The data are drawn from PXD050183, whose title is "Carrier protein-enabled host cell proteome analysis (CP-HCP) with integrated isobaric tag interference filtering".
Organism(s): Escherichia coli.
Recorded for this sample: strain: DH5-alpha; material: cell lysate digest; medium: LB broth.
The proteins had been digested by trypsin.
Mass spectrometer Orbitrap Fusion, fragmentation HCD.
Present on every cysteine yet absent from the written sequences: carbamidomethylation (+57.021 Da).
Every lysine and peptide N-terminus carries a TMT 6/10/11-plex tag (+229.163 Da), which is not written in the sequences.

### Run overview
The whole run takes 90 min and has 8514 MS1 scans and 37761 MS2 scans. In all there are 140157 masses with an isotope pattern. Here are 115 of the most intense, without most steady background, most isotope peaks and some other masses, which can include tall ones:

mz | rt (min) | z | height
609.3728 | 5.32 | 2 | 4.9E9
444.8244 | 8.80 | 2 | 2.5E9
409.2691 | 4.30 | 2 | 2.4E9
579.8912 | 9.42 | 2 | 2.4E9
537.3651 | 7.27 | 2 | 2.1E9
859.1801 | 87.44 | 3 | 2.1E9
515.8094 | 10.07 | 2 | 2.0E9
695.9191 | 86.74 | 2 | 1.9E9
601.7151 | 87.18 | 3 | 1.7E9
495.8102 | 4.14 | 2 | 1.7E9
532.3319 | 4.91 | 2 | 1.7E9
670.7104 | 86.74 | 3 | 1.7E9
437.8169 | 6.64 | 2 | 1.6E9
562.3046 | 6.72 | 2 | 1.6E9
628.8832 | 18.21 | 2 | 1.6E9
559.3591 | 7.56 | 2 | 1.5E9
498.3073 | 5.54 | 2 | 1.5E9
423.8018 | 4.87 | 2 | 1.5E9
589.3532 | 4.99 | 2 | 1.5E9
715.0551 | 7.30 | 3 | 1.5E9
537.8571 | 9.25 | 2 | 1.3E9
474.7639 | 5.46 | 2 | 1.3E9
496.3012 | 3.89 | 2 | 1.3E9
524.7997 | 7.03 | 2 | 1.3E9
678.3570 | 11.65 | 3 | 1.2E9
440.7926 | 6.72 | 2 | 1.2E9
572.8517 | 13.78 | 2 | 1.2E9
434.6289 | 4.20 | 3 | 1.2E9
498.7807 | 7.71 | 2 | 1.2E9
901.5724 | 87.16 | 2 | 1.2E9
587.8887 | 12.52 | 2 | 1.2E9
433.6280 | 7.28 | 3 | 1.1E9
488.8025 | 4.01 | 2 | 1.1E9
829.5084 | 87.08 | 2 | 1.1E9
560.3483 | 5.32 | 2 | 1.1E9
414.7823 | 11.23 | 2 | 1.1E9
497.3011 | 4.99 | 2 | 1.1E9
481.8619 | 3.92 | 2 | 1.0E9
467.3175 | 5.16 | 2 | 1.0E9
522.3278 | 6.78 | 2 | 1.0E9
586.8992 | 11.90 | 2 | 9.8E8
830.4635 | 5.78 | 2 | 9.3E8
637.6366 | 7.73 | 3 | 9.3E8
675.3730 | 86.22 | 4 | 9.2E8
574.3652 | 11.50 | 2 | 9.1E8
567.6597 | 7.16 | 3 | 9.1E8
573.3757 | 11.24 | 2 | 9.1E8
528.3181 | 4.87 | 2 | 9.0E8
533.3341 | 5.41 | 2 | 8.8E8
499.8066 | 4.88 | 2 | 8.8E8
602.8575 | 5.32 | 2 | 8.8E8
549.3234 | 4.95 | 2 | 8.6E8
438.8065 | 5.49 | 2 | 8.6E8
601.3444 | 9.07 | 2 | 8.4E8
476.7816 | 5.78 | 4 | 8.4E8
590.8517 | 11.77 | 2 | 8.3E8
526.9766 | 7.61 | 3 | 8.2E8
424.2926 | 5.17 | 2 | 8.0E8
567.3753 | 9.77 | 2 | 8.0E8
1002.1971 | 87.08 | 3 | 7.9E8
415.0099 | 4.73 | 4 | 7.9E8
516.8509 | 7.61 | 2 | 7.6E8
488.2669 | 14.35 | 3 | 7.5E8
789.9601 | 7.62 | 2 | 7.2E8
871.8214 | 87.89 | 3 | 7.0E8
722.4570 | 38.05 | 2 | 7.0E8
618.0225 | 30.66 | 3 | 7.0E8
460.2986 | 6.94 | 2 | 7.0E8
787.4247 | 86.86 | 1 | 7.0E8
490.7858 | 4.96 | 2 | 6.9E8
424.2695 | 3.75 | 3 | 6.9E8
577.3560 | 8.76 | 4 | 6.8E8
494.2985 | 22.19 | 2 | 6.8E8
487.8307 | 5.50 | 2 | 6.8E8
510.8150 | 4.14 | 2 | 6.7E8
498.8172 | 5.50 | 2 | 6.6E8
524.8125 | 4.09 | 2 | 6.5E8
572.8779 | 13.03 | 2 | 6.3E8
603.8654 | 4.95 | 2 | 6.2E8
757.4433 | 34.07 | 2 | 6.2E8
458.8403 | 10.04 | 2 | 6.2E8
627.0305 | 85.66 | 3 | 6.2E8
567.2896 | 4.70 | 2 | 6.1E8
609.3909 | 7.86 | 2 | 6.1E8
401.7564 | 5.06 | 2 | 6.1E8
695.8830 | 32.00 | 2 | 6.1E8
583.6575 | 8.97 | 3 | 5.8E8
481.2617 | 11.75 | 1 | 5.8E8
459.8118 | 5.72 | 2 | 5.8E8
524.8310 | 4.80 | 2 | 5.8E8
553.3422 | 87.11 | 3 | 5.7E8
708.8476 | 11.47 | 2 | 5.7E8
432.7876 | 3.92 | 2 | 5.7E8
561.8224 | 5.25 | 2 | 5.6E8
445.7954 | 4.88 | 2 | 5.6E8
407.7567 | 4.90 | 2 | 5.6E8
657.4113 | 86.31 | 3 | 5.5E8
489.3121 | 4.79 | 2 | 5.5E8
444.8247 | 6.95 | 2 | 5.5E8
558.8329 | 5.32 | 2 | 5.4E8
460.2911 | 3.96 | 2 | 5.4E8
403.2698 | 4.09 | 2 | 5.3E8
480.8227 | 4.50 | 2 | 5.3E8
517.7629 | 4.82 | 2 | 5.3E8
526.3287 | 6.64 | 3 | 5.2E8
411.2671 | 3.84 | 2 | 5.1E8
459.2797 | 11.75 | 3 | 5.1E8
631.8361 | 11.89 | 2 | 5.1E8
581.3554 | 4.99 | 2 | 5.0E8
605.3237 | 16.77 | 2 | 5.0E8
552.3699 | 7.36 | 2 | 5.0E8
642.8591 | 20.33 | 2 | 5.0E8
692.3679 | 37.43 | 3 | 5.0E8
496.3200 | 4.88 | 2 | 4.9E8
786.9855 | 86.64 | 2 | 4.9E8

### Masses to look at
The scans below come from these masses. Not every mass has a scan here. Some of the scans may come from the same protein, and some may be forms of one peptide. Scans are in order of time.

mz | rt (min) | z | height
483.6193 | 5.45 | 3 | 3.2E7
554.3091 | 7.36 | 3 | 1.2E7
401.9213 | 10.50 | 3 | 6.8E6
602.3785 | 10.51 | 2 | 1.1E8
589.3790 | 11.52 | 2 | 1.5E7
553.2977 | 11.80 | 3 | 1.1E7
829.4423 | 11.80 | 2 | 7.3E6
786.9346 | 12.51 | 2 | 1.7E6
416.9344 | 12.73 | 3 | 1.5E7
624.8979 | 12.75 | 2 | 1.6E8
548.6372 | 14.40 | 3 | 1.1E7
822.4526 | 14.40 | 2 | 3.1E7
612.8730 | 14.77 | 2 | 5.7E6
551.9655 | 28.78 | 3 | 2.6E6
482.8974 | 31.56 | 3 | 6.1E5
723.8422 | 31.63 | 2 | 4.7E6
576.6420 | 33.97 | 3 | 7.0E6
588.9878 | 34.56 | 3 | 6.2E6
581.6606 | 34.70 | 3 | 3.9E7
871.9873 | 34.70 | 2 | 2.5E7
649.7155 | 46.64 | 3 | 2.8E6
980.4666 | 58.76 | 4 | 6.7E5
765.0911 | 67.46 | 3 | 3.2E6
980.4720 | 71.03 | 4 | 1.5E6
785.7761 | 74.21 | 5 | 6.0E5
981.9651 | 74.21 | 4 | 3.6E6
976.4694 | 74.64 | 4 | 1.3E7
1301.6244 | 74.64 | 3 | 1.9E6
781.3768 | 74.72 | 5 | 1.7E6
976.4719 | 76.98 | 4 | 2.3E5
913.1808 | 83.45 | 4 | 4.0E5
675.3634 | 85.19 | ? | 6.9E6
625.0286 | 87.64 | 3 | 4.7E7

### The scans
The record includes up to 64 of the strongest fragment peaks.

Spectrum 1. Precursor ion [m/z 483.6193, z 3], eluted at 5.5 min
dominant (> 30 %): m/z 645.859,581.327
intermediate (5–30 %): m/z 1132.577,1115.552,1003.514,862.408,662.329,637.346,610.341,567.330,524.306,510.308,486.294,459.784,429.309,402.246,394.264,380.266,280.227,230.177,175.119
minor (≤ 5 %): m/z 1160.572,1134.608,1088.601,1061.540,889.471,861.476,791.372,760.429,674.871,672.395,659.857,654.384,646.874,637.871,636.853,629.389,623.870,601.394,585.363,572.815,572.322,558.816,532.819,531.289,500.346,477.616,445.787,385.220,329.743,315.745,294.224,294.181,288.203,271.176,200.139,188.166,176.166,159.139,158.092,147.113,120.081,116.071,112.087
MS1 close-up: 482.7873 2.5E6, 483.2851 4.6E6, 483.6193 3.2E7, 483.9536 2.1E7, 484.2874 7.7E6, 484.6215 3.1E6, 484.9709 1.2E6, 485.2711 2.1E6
Ranking:
1. KAEMENLR, probability 99%
From: Protein GrpE (grpE, P09372)
Annotated peaks: y1 at 175.119, y7 at 862.408, y5 at 662.329, y3 at 402.246, y1-NH3 at 158.092, y2-NH3 at 271.176, y6 at 791.372, y3-NH3 at 385.220, precursor-H2O 3+ at 477.616, y4 at 531.289, y2 at 288.203, imm. R-NH3 at 112.087

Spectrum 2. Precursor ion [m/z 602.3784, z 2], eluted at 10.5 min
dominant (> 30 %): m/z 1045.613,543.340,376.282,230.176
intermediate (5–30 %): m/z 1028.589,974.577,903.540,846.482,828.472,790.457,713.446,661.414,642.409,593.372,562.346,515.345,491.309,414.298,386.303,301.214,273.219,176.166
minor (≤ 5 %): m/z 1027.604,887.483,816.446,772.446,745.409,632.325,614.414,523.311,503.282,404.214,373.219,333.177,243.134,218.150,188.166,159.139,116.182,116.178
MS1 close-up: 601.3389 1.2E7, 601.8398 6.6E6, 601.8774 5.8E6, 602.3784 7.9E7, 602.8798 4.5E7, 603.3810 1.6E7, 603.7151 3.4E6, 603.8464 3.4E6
Ranking:
1. ALEVADK, probability 99%
From: Protein GrpE (grpE, P09372)
Annotated peaks: y1 at 376.282, b3 at 543.340, b6 at 828.472, b1 at 301.214, y3 at 562.346, b4 at 642.409, y4 at 661.414, y6 at 903.540, b2 at 414.298, y5 at 790.457, a1 at 273.219, b5 at 713.446, y2 at 491.309, a2 at 386.303, a3 at 515.345, precursor-H2O 2+ at 593.372, a4 at 614.414, y5-H2O at 772.446, internal LE at 243.134

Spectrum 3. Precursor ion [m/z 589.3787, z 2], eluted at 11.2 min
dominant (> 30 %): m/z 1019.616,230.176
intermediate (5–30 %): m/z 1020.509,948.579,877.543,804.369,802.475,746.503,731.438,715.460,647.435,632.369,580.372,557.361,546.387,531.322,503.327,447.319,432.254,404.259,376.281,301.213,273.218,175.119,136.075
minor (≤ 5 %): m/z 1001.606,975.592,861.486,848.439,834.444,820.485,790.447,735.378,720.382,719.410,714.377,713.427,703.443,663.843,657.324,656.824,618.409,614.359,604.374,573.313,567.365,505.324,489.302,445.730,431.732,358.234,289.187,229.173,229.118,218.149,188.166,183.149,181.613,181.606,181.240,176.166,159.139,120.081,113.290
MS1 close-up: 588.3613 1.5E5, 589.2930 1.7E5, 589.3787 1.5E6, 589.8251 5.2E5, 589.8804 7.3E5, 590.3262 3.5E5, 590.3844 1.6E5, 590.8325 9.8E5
Ranking:
1. AMVTVAK, probability 99%
From: Protein GrpE (grpE, P09372)
Annotated peaks: b2 at 432.254, b1 at 301.213, y4 at 647.435, b3 at 531.322, y2 at 447.319, b4 at 632.369, y1 at 376.281, y6 at 877.543, b5 at 731.438, y5 at 746.503, a1 at 273.218, y3 at 546.387, b6 at 802.475, a3 at 503.327, precursor-H2O 2+ at 580.372, a2 at 404.259, b5-H2O at 713.427, b4-H2O at 614.359, a5 at 703.443, a4 at 604.374

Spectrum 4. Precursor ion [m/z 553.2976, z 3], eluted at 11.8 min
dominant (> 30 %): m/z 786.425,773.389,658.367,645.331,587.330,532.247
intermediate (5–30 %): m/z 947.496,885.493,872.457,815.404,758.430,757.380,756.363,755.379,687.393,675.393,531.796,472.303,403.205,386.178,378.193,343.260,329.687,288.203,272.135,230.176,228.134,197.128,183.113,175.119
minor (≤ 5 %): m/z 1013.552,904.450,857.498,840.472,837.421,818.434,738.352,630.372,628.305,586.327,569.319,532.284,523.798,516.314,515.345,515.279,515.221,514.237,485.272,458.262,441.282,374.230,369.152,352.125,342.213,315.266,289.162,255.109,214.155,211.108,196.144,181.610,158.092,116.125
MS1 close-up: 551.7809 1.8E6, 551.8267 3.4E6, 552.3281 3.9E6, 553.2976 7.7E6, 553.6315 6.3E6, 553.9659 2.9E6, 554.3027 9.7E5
Ranking:
1. LEDAQVQLENNR, probability 99%
From: Endoribonuclease YicC (yicC, P23839)
Annotated peaks: b3 at 587.330, b5 at 786.425, b4 at 658.367, y5 at 645.331, y6 at 773.389, y4 at 532.247, y6-NH3 at 756.363, y3 at 403.205, y7 at 872.457, a5 at 758.430, y1 at 175.119, b2 at 472.303, y6-H2O 2+ at 378.193, b6 at 885.493, b1 at 343.260, y6-H2O at 755.379, y3-NH3 at 386.178, internal QV at 228.134, y2-NH3 at 272.135, y2 at 289.162, y4-H2O at 514.237, a4 at 630.372, y4-NH3 at 515.221, y1-NH3 at 158.092, b7 at 1013.552, y5-NH3 at 628.305, a1 at 315.266, b3-H2O at 569.319, a6 at 857.498

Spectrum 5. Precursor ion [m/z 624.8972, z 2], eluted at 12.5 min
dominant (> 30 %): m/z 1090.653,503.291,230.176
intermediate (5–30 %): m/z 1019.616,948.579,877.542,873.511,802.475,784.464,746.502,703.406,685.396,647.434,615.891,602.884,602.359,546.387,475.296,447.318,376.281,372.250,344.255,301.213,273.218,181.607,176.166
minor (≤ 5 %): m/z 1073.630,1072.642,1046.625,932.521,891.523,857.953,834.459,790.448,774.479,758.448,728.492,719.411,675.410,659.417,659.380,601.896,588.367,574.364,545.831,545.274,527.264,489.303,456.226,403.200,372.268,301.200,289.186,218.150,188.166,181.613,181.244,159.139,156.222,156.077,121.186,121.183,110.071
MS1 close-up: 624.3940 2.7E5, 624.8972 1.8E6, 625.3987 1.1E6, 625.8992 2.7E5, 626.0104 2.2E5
Relative to scan 3, the neutral mass is about 71.04 Da heavier. Shared peaks include that scan's b1, y1, y2, y3, y4, y5 and y6. Shifted by that mass: scan 3's b2 to 503.291 (b3 here), b3 to 602.359 (b4 here), b4 to 703.406 (b5 here), b5 to 802.475 (b6 here), b6 to 873.511 (b7 here).
Ranking:
1. AAMVTVAK, probability 99%
From: Protein GrpE (grpE, P09372)
Annotated peaks: b3 at 503.291, y4 at 647.434, b2 at 372.250, y2 at 447.318, b4 at 602.359, b1 at 301.213, b5 at 703.406, y1 at 376.281, y5 at 746.502, y7 at 948.579, b6 at 802.475, y3 at 546.387, b7 at 873.511, y6 at 877.542, a1 at 273.218, b6-H2O at 784.464, a3 at 475.296, a2 at 344.255, precursor-H2O 2+ at 615.891, b5-H2O at 685.396, a4 at 574.364, a6 at 774.479, a5 at 675.410, y5-H2O at 728.492

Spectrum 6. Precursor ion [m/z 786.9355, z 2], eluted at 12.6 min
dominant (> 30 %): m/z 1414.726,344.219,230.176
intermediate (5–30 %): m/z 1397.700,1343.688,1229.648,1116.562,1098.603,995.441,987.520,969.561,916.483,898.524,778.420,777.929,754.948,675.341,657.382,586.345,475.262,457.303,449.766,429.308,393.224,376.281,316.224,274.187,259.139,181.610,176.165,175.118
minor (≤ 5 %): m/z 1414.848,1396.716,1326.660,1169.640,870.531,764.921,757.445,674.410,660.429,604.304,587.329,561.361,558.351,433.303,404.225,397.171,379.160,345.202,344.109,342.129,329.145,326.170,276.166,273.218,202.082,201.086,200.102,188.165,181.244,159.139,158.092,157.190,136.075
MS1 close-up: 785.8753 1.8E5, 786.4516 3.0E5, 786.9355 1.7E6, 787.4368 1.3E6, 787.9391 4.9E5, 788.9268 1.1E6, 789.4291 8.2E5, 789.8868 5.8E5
Ranking:
1. NLEAQLAEAQTR, probability 99%
From: Protein GrpE (grpE, P09372)
Annotated peaks: b1 at 344.219, y4 at 475.262, b3 at 586.345, y9 at 987.520, y10 at 1116.562, precursor-NH3 2+ at 778.420, y1 at 175.118, y11 at 1229.648, b2 at 457.303, b8 at 1098.603, b6 at 898.524, b7 at 969.561, b4 at 657.382, a2 at 429.308, y6 at 675.341, y2-NH3 at 259.139, y8 at 916.483, precursor-H2O 2+ at 777.929, internal EA at 201.086, b9 at 1169.640, y5 at 604.304, internal AQ at 200.102, a3 at 558.351, y1-NH3 at 158.092, y2 at 276.166, y3 at 404.225, internal EAQ at 329.145

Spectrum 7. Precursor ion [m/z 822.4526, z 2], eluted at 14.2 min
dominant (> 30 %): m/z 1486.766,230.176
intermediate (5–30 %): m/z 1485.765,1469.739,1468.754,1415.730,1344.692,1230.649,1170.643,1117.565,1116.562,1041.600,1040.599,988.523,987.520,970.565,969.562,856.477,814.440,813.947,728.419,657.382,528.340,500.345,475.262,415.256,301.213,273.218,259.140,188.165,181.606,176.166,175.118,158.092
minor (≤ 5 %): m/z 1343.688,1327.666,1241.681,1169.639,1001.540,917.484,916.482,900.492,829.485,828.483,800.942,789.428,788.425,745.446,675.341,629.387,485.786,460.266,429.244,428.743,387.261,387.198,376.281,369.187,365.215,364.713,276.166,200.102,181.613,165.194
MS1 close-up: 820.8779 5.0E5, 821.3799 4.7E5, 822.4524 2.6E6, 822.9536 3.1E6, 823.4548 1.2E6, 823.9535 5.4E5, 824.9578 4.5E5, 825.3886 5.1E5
Relative to scan 6, this peptide measures about 71.03 Da heavier. Recurring here: that scan's y1, y2, y4, y6, y8, y9 and y10. Shifted by that mass: that scan's b1 to 415.256 (b2 here), b2 to 528.340 (b3 here), b3 to 657.382 (b4 here), b4 to 728.419 (b5 here), b6 to 969.562 (b7 here).
Ranking:
1. ANLEAQLAEAQTR, probability 99%
From: Protein GrpE (grpE, P09372)
Annotated peaks: b2 at 415.256, b4 at 657.382, y4 at 475.262, b6 at 856.477, b1 at 301.213, y1 at 175.118, a3 at 500.345, b3 at 528.340, y9 at 987.520, precursor-NH3 2+ at 813.947, b5 at 728.419, b7 at 969.562, y10 at 1116.562, y2-NH3 at 259.140, b8 at 1040.599, y1-NH3 at 158.092, b9 at 1169.639, y6 at 675.341, a2 at 387.261, y7 at 788.425, a4 at 629.387, y2 at 276.166, a6 M+1 at 829.485, a6 at 828.483, y12 at 1343.688, y8 at 916.482, y3-NH3 at 387.198

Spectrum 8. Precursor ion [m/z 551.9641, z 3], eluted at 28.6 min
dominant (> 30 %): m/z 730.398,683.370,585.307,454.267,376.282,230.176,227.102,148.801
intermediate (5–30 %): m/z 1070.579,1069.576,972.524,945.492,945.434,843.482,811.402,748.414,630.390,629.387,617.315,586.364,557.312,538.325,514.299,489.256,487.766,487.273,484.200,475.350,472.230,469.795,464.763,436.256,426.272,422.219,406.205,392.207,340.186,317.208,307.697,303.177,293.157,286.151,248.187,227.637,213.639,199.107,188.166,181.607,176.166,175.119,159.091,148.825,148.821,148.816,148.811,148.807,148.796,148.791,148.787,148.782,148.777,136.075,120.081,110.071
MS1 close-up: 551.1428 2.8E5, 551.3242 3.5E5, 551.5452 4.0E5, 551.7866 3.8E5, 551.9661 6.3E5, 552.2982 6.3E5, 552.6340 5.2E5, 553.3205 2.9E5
Ranking:
1. SHMPEILQWQR, probability 99%
From: Endoribonuclease YicC (yicC, P23839)
Annotated peaks: b2 at 454.267, b3 at 585.307, internal PE at 227.102, y5 at 730.398, y6 at 843.482, y4 at 617.315, y8 M+1 at 1070.579, y1 at 175.119, b1 at 317.208, a2 at 426.272, b5 2+ at 406.205, internal PE-CO at 199.107, y8 at 1069.576, a3 at 557.312, y3 at 489.256, imm. H at 110.071, internal PEI at 340.186, y7 at 972.524, imm. W at 159.091, b2 2+ at 227.637, b3 2+ at 293.157, b5 at 811.402, b2-H2O at 436.256, y2 at 303.177, y2-NH3 at 286.151, y3-NH3 at 472.230

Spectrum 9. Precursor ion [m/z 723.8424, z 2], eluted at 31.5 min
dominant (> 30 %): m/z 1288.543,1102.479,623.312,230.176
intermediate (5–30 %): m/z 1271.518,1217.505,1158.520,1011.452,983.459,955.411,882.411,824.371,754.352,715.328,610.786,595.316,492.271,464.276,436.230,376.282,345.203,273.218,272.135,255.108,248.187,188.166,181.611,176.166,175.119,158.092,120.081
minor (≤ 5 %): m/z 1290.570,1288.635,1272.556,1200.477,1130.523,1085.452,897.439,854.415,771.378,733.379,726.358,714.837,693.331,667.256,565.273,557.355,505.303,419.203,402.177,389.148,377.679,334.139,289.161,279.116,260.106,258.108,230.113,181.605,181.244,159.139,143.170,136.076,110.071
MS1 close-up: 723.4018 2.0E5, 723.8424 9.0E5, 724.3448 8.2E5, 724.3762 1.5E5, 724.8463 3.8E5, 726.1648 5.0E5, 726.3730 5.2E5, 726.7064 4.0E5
Ranking:
1. DFMMQEFNR, probability 99%
From: Endoribonuclease YicC (yicC, P23839)
Annotated peaks: b3 at 623.312, y8 at 1102.479, y1 at 175.119, b4 at 754.352, b6 at 1011.452, b5 at 882.411, y3 at 436.230, imm. F at 120.081, b2 at 492.271, precursor-NH3 2+ at 715.328, a2 at 464.276, y7 at 955.411, y6 at 824.371, y2-NH3 at 272.135, a3 at 595.316, b7 at 1158.520, y1-NH3 at 158.092, internal QE at 258.108, y3-NH3 at 419.203, y8-NH3 at 1085.452, y2 at 289.161, a5 at 854.415, y5 at 693.331, y4 at 565.273, precursor-H2O 2+ at 714.837, internal MQ at 260.106, b8 at 1272.556, internal FM at 279.116, internal QE-CO at 230.113, internal MQE at 389.148, a7 at 1130.523

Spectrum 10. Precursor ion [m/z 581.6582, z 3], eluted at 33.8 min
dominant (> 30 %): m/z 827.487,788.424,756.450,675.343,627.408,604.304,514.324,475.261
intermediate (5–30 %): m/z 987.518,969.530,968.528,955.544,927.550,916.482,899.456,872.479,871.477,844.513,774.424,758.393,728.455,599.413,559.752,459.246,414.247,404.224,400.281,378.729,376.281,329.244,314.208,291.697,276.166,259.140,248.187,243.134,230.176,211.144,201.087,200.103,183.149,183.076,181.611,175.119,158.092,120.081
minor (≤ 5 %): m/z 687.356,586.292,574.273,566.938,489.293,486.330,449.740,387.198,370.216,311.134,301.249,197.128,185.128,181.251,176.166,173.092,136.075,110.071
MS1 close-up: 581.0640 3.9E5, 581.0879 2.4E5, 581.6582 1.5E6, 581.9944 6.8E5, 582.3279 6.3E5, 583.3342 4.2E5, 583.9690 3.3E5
Against scan 7, this peptide measures about 99.06 Da heavier. Recurring here: scan 7's y1, y2, y4, y6, y7, y8 and y9. Moved by the same mass: that scan's b1 to 400.281 (b2 here), b2 to 514.324 (b3 here), b3 to 627.408 (b4 here), b4 to 756.450 (b5 here), b5 to 827.487 (b6 here).
Ranking:
1. VANLEAQLAEAQTR, probability 99%
From: Protein GrpE (grpE, P09372)
Annotated peaks: y6 at 675.343, b3 at 514.324, b4 at 627.408, b5 at 756.450, y7 at 788.424, y4 at 475.261, y5 at 604.304, b6 at 827.487, b7 at 955.544, internal AQ at 200.103, y9 at 987.518, y1 at 175.119, b2 at 400.281, b1 at 329.244, y8 at 916.482, y8-NH3 at 899.456, a5 at 728.455, y9-H2O at 969.530, internal EA at 201.087, y3 at 404.224, internal EA-H2O at 183.076, internal LE at 243.134, y2-NH3 at 259.140, y2 at 276.166, a7 at 927.550, y1-NH3 at 158.092, a3 at 486.330, a1 at 301.249, internal EA-CO at 173.092, y3-NH3 at 387.198, y5-H2O at 586.292, y8-H2O 2+ at 449.740, internal LA at 185.128

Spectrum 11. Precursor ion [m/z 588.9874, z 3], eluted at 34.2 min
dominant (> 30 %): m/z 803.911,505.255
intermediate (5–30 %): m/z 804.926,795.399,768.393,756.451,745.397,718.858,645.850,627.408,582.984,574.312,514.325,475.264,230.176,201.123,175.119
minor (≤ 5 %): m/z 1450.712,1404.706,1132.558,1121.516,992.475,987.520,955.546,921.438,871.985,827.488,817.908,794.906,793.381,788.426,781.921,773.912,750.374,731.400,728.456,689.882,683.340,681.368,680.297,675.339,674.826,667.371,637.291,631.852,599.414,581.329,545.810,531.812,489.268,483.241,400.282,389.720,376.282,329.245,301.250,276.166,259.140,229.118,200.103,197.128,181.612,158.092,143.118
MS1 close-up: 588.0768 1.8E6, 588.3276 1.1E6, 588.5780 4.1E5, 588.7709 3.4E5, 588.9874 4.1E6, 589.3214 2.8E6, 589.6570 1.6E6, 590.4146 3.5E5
Ranking: no peptide assigned

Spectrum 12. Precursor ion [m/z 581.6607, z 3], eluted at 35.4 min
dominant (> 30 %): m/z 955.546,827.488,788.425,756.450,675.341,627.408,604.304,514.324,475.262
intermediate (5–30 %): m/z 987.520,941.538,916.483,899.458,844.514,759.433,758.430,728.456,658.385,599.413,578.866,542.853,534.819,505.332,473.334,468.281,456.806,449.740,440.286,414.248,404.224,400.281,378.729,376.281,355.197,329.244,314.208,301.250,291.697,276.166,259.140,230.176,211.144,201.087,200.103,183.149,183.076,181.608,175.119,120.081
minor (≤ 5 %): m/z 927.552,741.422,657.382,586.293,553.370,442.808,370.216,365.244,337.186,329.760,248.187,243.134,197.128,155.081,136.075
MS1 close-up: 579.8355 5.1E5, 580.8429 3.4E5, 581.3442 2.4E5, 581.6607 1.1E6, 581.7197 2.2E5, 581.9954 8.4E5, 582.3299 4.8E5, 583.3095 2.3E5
Same precursor as scan 10, but 2 min later. Shared peaks include that scan's y2, y3, y4, y5, y6, y7, y8 and y9.
Ranking:
1. VANLEAQLAEAQTR, probability 99%
From: Protein GrpE (grpE, P09372)
Annotated peaks: y6 at 675.341, b5 at 756.450, b4 at 627.408, y7 at 788.425, y4 at 475.262, y5 at 604.304, b7 at 955.546, b6 at 827.488, y9 at 987.520, internal AQ at 200.103, y8 at 916.483, y1 at 175.119, y8-NH3 at 899.458, internal EA at 201.087, internal EA-H2O at 183.076, y2 at 276.166, y8-H2O 2+ at 449.740, y2-NH3 at 259.140, y3 at 404.224, y5-H2O at 586.293, internal LE at 243.134

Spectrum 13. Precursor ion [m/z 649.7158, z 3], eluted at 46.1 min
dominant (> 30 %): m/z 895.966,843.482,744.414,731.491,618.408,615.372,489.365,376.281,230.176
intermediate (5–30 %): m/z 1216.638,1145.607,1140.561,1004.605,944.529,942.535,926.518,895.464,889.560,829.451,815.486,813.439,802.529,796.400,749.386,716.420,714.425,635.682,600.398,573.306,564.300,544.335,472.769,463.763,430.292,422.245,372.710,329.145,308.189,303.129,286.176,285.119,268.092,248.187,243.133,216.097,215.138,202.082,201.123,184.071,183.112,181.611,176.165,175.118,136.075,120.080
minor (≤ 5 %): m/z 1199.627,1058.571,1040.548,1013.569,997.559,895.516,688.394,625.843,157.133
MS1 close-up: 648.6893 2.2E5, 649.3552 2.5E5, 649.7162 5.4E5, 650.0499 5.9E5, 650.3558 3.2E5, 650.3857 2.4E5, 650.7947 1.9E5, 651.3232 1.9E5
Ranking:
1. SINAEVTNSAIELK, probability 99%
From: Endoribonuclease YicC (yicC, P23839)
Annotated peaks: b5 at 744.414, y1 at 376.281, y3 at 618.408, y2 at 489.365, b6 at 843.482, y4 at 731.491, b4 at 615.372, b3 at 544.335, b7 at 944.529, y5 at 802.529, y3-H2O at 600.398, b7-H2O at 926.518, internal TN at 216.097, y6 at 889.560, b2 at 430.292, internal NS at 202.082, internal IE at 243.133, a5 at 716.420, a6 at 815.486, internal IE-CO at 215.138, internal VT at 201.123, internal VT-H2O at 183.112, b10 at 1216.638, b9 at 1145.607, internal NS-H2O at 184.071, b8 at 1058.571, b10-NH3 at 1199.627

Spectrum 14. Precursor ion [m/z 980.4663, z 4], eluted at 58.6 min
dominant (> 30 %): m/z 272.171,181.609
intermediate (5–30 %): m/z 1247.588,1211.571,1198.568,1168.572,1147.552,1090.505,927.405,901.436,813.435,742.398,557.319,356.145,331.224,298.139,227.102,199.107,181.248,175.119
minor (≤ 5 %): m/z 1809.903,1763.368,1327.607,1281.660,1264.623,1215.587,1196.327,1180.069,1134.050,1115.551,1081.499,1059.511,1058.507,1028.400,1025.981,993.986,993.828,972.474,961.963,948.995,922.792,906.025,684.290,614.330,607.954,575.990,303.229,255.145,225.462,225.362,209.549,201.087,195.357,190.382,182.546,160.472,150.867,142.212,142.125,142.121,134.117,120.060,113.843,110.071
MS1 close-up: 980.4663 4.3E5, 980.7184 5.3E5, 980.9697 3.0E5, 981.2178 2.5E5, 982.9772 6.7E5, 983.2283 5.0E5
Ranking:
1. TPEGQAPEEIIM[Oxidation]DQHEEIEAVEPEASAEQVDPR, probability 98%
From: Protein GrpE (grpE, P09372)
Annotated peaks: y2 at 272.171, b6 at 813.435, y11 at 1198.568, b17 2+ at 1090.505, b5 at 742.398, internal PE at 227.102, b1 at 331.224, y1 at 175.119, b19 2+ at 1211.571, internal PEE at 356.145, internal PE-CO at 199.107, b9 at 1168.572, y8 at 901.436, b3 at 557.319, internal APE at 298.139, y2-NH3 at 255.145, b16 2+ at 1025.981, b10 at 1281.660, y9 at 972.474, b17-H2O 2+ at 1081.499, y12 at 1327.607, b10-NH3 at 1264.623, imm. H at 110.071, internal EA at 201.087, b4 at 614.330

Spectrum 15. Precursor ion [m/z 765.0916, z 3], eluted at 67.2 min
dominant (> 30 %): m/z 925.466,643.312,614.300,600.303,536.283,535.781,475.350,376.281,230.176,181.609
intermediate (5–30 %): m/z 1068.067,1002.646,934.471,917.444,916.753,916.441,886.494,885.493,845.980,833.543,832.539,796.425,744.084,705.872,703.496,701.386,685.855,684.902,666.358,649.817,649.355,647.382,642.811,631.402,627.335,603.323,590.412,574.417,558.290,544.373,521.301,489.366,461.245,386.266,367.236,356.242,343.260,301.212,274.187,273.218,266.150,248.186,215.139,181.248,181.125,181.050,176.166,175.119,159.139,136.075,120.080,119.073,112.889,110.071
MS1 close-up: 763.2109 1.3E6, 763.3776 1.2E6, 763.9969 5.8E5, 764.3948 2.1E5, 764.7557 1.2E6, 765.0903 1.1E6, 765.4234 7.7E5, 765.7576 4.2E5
Ranking:
1. ANPDMSAM[Oxidation]VEGIELTLK, probability 80%
2. ANPDM[Oxidation]SAMVEGIELTLK, probability 10%
From: Protein GrpE (grpE, P09372)
Annotated peaks (top candidate): y1 at 376.281, y2 at 489.366, y3 at 590.412, b4 at 627.335, y7 at 1002.646, y5 M+1 at 833.543, y5 at 832.539, y4 at 703.496, a1 at 273.218, b7 M+1 at 917.444, b1 at 301.212, b7 at 916.441
Apparently also in the isolation window: AYGQFEPPALYDHVVK [z=3] - y2 at 475.350, y3 at 574.417, b4 at 649.355, b5 at 796.425, b6 at 925.466

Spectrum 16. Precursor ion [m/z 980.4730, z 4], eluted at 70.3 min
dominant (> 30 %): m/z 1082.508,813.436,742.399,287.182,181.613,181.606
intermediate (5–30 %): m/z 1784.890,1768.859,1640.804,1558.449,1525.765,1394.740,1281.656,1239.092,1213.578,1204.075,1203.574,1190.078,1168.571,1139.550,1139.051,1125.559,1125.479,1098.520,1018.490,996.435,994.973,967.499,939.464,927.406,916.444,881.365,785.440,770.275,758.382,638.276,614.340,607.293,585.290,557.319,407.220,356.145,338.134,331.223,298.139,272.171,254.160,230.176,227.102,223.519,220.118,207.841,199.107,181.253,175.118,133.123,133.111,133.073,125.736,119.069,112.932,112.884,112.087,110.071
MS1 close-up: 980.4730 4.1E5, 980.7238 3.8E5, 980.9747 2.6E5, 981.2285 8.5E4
The same precursor as scan 14, but 12 min later. A modification may sit on another residue here, which would move the fragments between the two sites. Shared peaks include scan 14's b3, b4, b5, b6, b9, b10, y1 and y2.
Ranking:
1. TPEGQAPEEIIMDQHEEIEAVEP[Oxidation]EASAEQVDPR, probability 80%
2. TPEGQAPEEIIM[Oxidation]DQHEEIEAVEPEASAEQVDPR, probability 15%
3. TPEGQAPEEIIMDQHEEIEAVEPEASAEQVDP[Oxidation]R, probability 5%
From: Protein GrpE (grpE, P09372)
Annotated peaks (top candidate): b6 at 813.436, b17 2+ at 1082.508, b5 at 742.399, b1 at 331.223, b19 2+ M+1 at 1204.075, b18 2+ M+1 at 1139.550, internal PEE at 356.145, b20 2+ at 1239.092, y2 at 272.171, b9 at 1168.571, b10 at 1281.656, y2-H2O at 254.160, a6 at 785.440, internal APE at 298.139, b3 at 557.319, imm. H at 110.071, b11 at 1394.740, imm. R-NH3 at 112.087, y1 at 175.118, b19 2+ at 1203.574, b4 at 614.340, b18 2+ at 1139.051, b14 at 1768.859, internal PEE-H2O at 338.134, b13 at 1640.804, b12 at 1525.765

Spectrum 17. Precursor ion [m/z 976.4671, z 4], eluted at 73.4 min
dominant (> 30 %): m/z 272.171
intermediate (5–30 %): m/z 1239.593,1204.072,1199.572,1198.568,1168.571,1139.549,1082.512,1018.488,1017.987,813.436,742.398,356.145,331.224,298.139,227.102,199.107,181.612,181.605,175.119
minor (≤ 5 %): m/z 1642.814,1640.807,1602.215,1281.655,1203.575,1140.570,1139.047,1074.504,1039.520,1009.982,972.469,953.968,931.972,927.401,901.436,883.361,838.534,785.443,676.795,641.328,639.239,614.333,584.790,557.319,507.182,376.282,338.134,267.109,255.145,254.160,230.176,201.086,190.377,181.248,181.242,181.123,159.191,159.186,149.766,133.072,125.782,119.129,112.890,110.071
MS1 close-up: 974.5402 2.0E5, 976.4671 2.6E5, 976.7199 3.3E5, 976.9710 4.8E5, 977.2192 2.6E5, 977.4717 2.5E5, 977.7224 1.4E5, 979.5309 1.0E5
Against scan 14, this peptide measures about 16.00 Da lighter. Shared peaks include that scan's b6, b9, b10, y1, y2, y8, y9 and y11. Moved by the same mass, divided by the ion's charge: scan 14's b16 2+ to 1017.987, b17 2+ to 1082.512, b19 2+ to 1203.575.
Ranking:
1. TPEGQAPEEIIMDQHEEIEAVEPEASAEQVDPR, probability 99%
From: Protein GrpE (grpE, P09372)
Annotated peaks: y2 at 272.171, b6 at 813.436, b5 at 742.398, b17 2+ at 1082.512, internal PE at 227.102, y1 at 175.119, y11 M+1 at 1199.572, b9 at 1168.571, b1 at 331.224, y11 at 1198.568, b16 2+ M+1 at 1018.488, internal PEE at 356.145, b18 2+ M+1 at 1139.549, internal PE-CO at 199.107, b16 2+ at 1017.987, internal APE at 298.139, b10 at 1281.655, internal PEE-H2O at 338.134, y2-NH3 at 255.145, b18 2+ at 1139.047, b13 at 1640.807, b19 2+ at 1203.575, b3 at 557.319, y8 at 901.436, internal EA at 201.086, internal HE at 267.109, b4 at 614.333, y2-H2O at 254.160, b8 at 1039.520, a9 at 1140.570, y9 at 972.469, imm. H at 110.071

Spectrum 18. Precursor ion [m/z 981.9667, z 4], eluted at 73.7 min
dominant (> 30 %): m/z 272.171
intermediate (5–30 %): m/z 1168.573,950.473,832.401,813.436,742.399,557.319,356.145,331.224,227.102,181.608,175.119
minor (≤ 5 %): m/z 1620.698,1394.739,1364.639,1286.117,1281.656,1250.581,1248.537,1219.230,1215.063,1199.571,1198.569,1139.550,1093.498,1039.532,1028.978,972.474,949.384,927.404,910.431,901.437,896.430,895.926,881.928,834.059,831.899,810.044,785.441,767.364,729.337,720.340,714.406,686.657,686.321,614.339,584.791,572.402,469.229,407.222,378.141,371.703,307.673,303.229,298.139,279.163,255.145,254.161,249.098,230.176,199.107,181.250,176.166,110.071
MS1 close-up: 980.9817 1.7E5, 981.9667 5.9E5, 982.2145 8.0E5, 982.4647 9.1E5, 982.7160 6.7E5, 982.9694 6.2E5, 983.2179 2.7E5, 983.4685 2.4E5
Compared with scan 17, this peptide measures about 22.00 Da heavier. Recurring here: that scan's b8, b9, b10, y1, y2, y8, y9 and y11. Moved by the same mass, divided by the ion's charge: that scan's b16 2+ to 1028.978, b17 2+ to 1093.498.
Ranking:
1. TPEGQAPEEIIMDQHEEIEAVEPEASAEQVDPR, carrying a sodium ion in place of a proton (+21.982 Da) at an undetermined site, probability 90%
From: Protein GrpE (grpE, P09372)
Annotated peaks: y2 at 272.171, b6 at 813.436, y1 at 175.119, internal PEE at 356.145, b5 at 742.399, b1 at 331.224, internal PE at 227.102, b3 at 557.319, b9 at 1168.573, y2-NH3 at 255.145, y11 M+1 at 1199.571, y11 at 1198.569, a6 at 785.441, a1 at 303.229, internal PE-CO at 199.107, imm. H at 110.071, internal APE at 298.139, y2-H2O at 254.161, b10 at 1281.656, b4 at 614.339, y8 at 901.437, y9 at 972.474, internal PEEI at 469.229, b17 2+ at 1093.498, b16 2+ at 1028.978, b8 at 1039.532, b11 at 1394.739

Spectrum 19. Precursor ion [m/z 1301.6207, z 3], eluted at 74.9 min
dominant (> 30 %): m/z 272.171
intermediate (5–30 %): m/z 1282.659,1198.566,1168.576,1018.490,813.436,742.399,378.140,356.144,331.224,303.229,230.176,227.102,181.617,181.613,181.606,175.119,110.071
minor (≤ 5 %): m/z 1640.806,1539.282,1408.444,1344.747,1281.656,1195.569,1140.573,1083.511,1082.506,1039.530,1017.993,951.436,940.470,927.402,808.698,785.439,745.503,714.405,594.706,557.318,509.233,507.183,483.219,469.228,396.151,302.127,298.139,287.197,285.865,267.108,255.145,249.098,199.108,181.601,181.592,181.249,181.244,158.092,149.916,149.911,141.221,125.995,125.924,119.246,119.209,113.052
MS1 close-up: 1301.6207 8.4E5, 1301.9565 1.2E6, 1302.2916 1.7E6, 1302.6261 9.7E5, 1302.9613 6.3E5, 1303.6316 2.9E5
The same neutral mass as scan 17, at another charge, but 2 min later. Shared peaks include that scan's b9, b10, b13, b16 2+, b17 2+, y1, y2 and y11.
Ranking:
1. TPEGQAPEEIIMDQHEEIEAVEPEASAEQVDPR, probability 90%
From: Protein GrpE (grpE, P09372)
Annotated peaks: y2 at 272.171, b6 at 813.436, b1 at 331.224, y1 at 175.119, internal PEE at 356.144, b9 at 1168.576, b5 at 742.399, internal PE at 227.102, y11 at 1198.566, a1 at 303.229, internal HEE-H2O at 378.140, imm. H at 110.071, b16 2+ M+1 at 1018.490, y2-NH3 at 255.145, internal HE-H2O at 249.098, y10-H2O at 1083.511, internal PEEI at 469.228, b3 at 557.318, b8 at 1039.530, a5 at 714.405, b10 at 1281.656, a6 at 785.439, b13 at 1640.806, a9 at 1140.573, internal PEGQA at 483.219, internal HE at 267.108, internal APE at 298.139, internal PE-CO at 199.108, y1-NH3 at 158.092, b16 2+ at 1017.993, internal HEE at 396.151, b17 2+ at 1082.506

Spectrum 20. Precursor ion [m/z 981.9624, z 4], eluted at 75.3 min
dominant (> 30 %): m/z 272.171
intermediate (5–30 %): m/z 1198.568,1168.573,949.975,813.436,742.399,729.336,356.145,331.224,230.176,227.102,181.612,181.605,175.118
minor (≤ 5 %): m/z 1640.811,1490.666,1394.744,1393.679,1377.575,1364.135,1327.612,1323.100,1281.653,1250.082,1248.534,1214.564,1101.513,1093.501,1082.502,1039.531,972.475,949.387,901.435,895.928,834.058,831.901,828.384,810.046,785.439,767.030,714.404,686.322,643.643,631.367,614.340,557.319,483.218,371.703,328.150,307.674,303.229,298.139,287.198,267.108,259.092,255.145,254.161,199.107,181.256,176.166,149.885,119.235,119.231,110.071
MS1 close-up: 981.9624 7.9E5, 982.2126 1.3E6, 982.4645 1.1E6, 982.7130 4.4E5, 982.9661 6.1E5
Same precursor as scan 18, but 2 min later. The peaks in common include scan 18's b10, b11, b17 2+, y1, y2, y8, y9 and y11.
Ranking:
1. TPEGQAPEEIIMDQHEEIEAVEPEASAEQVDPR plus a sodium ion in place of a proton (+21.982 Da), site not determined, probability 90%
From: Protein GrpE (grpE, P09372)
Annotated peaks: y2 at 272.171, b6 at 813.436, y1 at 175.118, b5 at 742.399, b1 at 331.224, y11 at 1198.568, internal PEE at 356.145, internal PE at 227.102, b9 at 1168.573, b3 at 557.319, b19 2+ at 1214.564, internal APE at 298.139, b17 2+ at 1093.501, a1 at 303.229, y2-NH3 at 255.145, a6 at 785.439, a5 at 714.404, y9 at 972.475, b10 at 1281.653, b20 2+ at 1250.082, b8 at 1039.531, y2-H2O at 254.161, y8 at 901.435, b4 at 614.340, imm. H at 110.071, internal PE-CO at 199.107, internal EE at 259.092, y12 at 1327.612, internal PEGQA at 483.218, internal HE at 267.108, b11 at 1394.744, b22 2+ at 1364.135, y10 at 1101.513

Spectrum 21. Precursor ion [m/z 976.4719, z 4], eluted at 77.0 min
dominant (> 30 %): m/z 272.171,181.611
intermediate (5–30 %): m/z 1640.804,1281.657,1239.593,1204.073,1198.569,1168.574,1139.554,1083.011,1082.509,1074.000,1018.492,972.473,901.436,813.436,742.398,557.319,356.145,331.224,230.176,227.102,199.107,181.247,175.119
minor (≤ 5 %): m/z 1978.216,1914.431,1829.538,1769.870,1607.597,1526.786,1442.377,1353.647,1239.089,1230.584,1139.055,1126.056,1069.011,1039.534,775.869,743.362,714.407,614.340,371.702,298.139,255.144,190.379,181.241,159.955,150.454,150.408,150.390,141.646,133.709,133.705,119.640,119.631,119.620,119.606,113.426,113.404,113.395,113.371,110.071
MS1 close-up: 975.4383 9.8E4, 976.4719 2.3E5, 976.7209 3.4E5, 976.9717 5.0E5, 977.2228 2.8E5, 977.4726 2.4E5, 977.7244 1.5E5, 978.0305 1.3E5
The same neutral mass as scan 19, in a different charge state, but 2 min later. Recurring here: that scan's b8, b9, b10, b13, b17 2+, y1, y2 and y11.
Ranking:
1. TPEGQAPEEIIMDQHEEIEAVEPEASAEQVDPR, probability 99%
From: Protein GrpE (grpE, P09372)
Annotated peaks: y2 at 272.171, b6 at 813.436, y11 at 1198.569, internal PE at 227.102, y1 at 175.119, b18 2+ M+1 at 1139.554, internal PEE at 356.145, b9 at 1168.574, y9 at 972.473, b5 at 742.398, b17 2+ at 1082.509, b20 2+ M+1 at 1239.593, b1 at 331.224, b10 at 1281.657, internal PE-CO at 199.107, y8 at 901.436, b13 at 1640.804, b17-NH3 2+ at 1074.000, b3 at 557.319, y2-NH3 at 255.144, internal APE at 298.139, y6 at 743.362, b18 2+ at 1139.055, imm. H at 110.071, b20-NH3 2+ at 1230.584, b4 at 614.340, b20 2+ at 1239.089, b8 at 1039.534

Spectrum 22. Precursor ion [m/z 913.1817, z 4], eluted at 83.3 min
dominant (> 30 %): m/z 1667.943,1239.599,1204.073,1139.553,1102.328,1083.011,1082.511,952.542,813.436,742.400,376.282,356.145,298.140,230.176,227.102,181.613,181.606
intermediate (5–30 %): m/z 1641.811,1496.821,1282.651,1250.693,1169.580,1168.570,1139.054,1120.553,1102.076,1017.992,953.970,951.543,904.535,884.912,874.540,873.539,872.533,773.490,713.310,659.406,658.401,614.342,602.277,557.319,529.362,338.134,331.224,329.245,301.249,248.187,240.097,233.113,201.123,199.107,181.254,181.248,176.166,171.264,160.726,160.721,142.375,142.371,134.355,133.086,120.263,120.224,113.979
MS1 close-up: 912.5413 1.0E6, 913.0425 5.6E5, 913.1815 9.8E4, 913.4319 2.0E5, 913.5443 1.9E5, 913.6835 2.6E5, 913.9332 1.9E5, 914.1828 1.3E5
Relative to scan 17, the neutral mass is about 253.14 Da lighter. Recurring here: scan 17's b3, b4, b5, b6, b9, b16 2+, b17 2+ and b18 2+.
Ranking:
1. TPEGQAPEEIIMDQHEEIEAVEPEASAEQVD, probability 90%
From: Protein GrpE (grpE, P09372)
Annotated peaks: b6 at 813.436, b17 2+ M+1 at 1083.011, b5 at 742.400, b17 2+ at 1082.511, b1 at 331.224, y2 at 233.113, b3 at 557.319, b16 2+ at 1017.992, b18 2+ at 1139.054, b9 at 1168.570, b4 at 614.342

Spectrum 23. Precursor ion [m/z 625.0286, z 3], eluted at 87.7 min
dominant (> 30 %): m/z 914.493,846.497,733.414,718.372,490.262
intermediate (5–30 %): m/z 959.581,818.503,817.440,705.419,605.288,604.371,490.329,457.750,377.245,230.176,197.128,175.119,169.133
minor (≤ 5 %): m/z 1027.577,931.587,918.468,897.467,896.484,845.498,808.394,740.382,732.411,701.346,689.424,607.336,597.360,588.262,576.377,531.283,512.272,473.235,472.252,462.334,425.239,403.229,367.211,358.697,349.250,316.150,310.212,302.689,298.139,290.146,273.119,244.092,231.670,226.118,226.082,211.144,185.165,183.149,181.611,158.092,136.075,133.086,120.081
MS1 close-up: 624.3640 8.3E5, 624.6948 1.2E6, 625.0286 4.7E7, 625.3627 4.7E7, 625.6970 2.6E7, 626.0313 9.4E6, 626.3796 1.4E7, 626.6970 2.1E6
Ranking:
1. FINELLPVIDSLDR, probability 99%
From: Protein GrpE (grpE, P09372)
Annotated peaks: b4 at 733.414, y8 at 914.493, b5 at 846.497, y6 at 718.372, y4 at 490.262, internal PV-CO at 169.133, b3 at 604.371, y1 at 175.119, internal PV at 197.128, y5 at 605.288, y7 at 817.440, b6 at 959.581, y8 2+ at 457.750, y9 at 1027.577, internal LPV at 310.212, internal PVID at 425.239, y2-NH3 at 273.119, internal LP-CO at 183.149, internal IDS at 316.150, y8-NH3 at 897.467, imm. F at 120.081, internal NE at 244.092, internal LP at 211.144, internal IDS-H2O at 298.139, y3 at 403.229, y8-H2O at 896.484, y2 at 290.146, y1-NH3 at 158.092, y4-H2O at 472.252, internal PVIDS at 512.272, y5-NH3 at 588.262, y4-NH3 at 473.235, internal NE-H2O at 226.082, y6-NH3 at 701.346

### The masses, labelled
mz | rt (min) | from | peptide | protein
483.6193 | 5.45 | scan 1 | KAEMENLR | grpE
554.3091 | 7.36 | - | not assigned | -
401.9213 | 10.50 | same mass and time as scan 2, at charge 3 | ALEVADK | grpE
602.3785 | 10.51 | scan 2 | ALEVADK | grpE
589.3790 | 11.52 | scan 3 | AMVTVAK | grpE
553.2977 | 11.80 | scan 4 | LEDAQVQLENNR | yicC
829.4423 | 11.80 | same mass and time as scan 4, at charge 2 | LEDAQVQLENNR | yicC
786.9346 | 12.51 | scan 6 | NLEAQLAEAQTR | grpE
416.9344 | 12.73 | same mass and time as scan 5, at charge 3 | AAMVTVAK | grpE
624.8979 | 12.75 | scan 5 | AAMVTVAK | grpE
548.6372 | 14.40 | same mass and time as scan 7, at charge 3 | ANLEAQLAEAQTR | grpE
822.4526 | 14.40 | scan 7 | ANLEAQLAEAQTR | grpE
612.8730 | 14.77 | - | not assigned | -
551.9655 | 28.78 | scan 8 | SHMPEILQWQR | yicC
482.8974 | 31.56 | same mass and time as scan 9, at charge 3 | DFMMQEFNR | yicC
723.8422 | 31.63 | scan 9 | DFMMQEFNR | yicC
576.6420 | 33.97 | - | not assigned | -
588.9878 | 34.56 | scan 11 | not assigned | -
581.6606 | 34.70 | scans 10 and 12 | VANLEAQLAEAQTR | grpE
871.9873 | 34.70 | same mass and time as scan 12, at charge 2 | VANLEAQLAEAQTR | grpE
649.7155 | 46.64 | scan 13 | SINAEVTNSAIELK | yicC
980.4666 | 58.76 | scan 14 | TPEGQAPEEIIM[Oxidation]DQHEEIEAVEPEASAEQVDPR | grpE
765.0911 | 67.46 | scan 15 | ANPDMSAM[Oxidation]VEGIELTLK (site uncertain) | grpE
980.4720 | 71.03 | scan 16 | TPEGQAPEEIIMDQHEEIEAVEP[Oxidation]EASAEQVDPR (site uncertain) | grpE
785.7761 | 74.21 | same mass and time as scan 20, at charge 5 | TPEGQAPEEIIMDQHEEIEAVEPEASAEQVDPR with a sodium ion in place of a proton (+21.982 Da); the site is not settled | grpE
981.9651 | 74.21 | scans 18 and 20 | TPEGQAPEEIIMDQHEEIEAVEPEASAEQVDPR plus a sodium ion in place of a proton (+21.982 Da), site not determined | grpE
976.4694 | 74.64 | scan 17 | TPEGQAPEEIIMDQHEEIEAVEPEASAEQVDPR | grpE
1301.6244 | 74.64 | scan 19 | TPEGQAPEEIIMDQHEEIEAVEPEASAEQVDPR | grpE
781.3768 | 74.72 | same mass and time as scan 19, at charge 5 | TPEGQAPEEIIMDQHEEIEAVEPEASAEQVDPR | grpE
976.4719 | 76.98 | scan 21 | TPEGQAPEEIIMDQHEEIEAVEPEASAEQVDPR | grpE
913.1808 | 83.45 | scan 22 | TPEGQAPEEIIMDQHEEIEAVEPEASAEQVD | grpE
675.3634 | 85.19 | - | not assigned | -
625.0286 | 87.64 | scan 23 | FINELLPVIDSLDR | grpE

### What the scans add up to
- Scans 1, 2, 3, 5, 6, 7, 10, 12, 14, 15, 16, 17, 18, 19, 20, 21, 22 and 23: 11 peptides of Protein GrpE (grpE, P09372). These scans cover residues 8-40, 44-57, 66-73, 91-128 and 187-194 of its 197 residues.
- Scans 4, 8, 9 and 13: 4 peptides of Endoribonuclease YicC (yicC, P23839). These scans cover residues 172-182, 189-200, 243-251 and 260-273 of its 287 residues.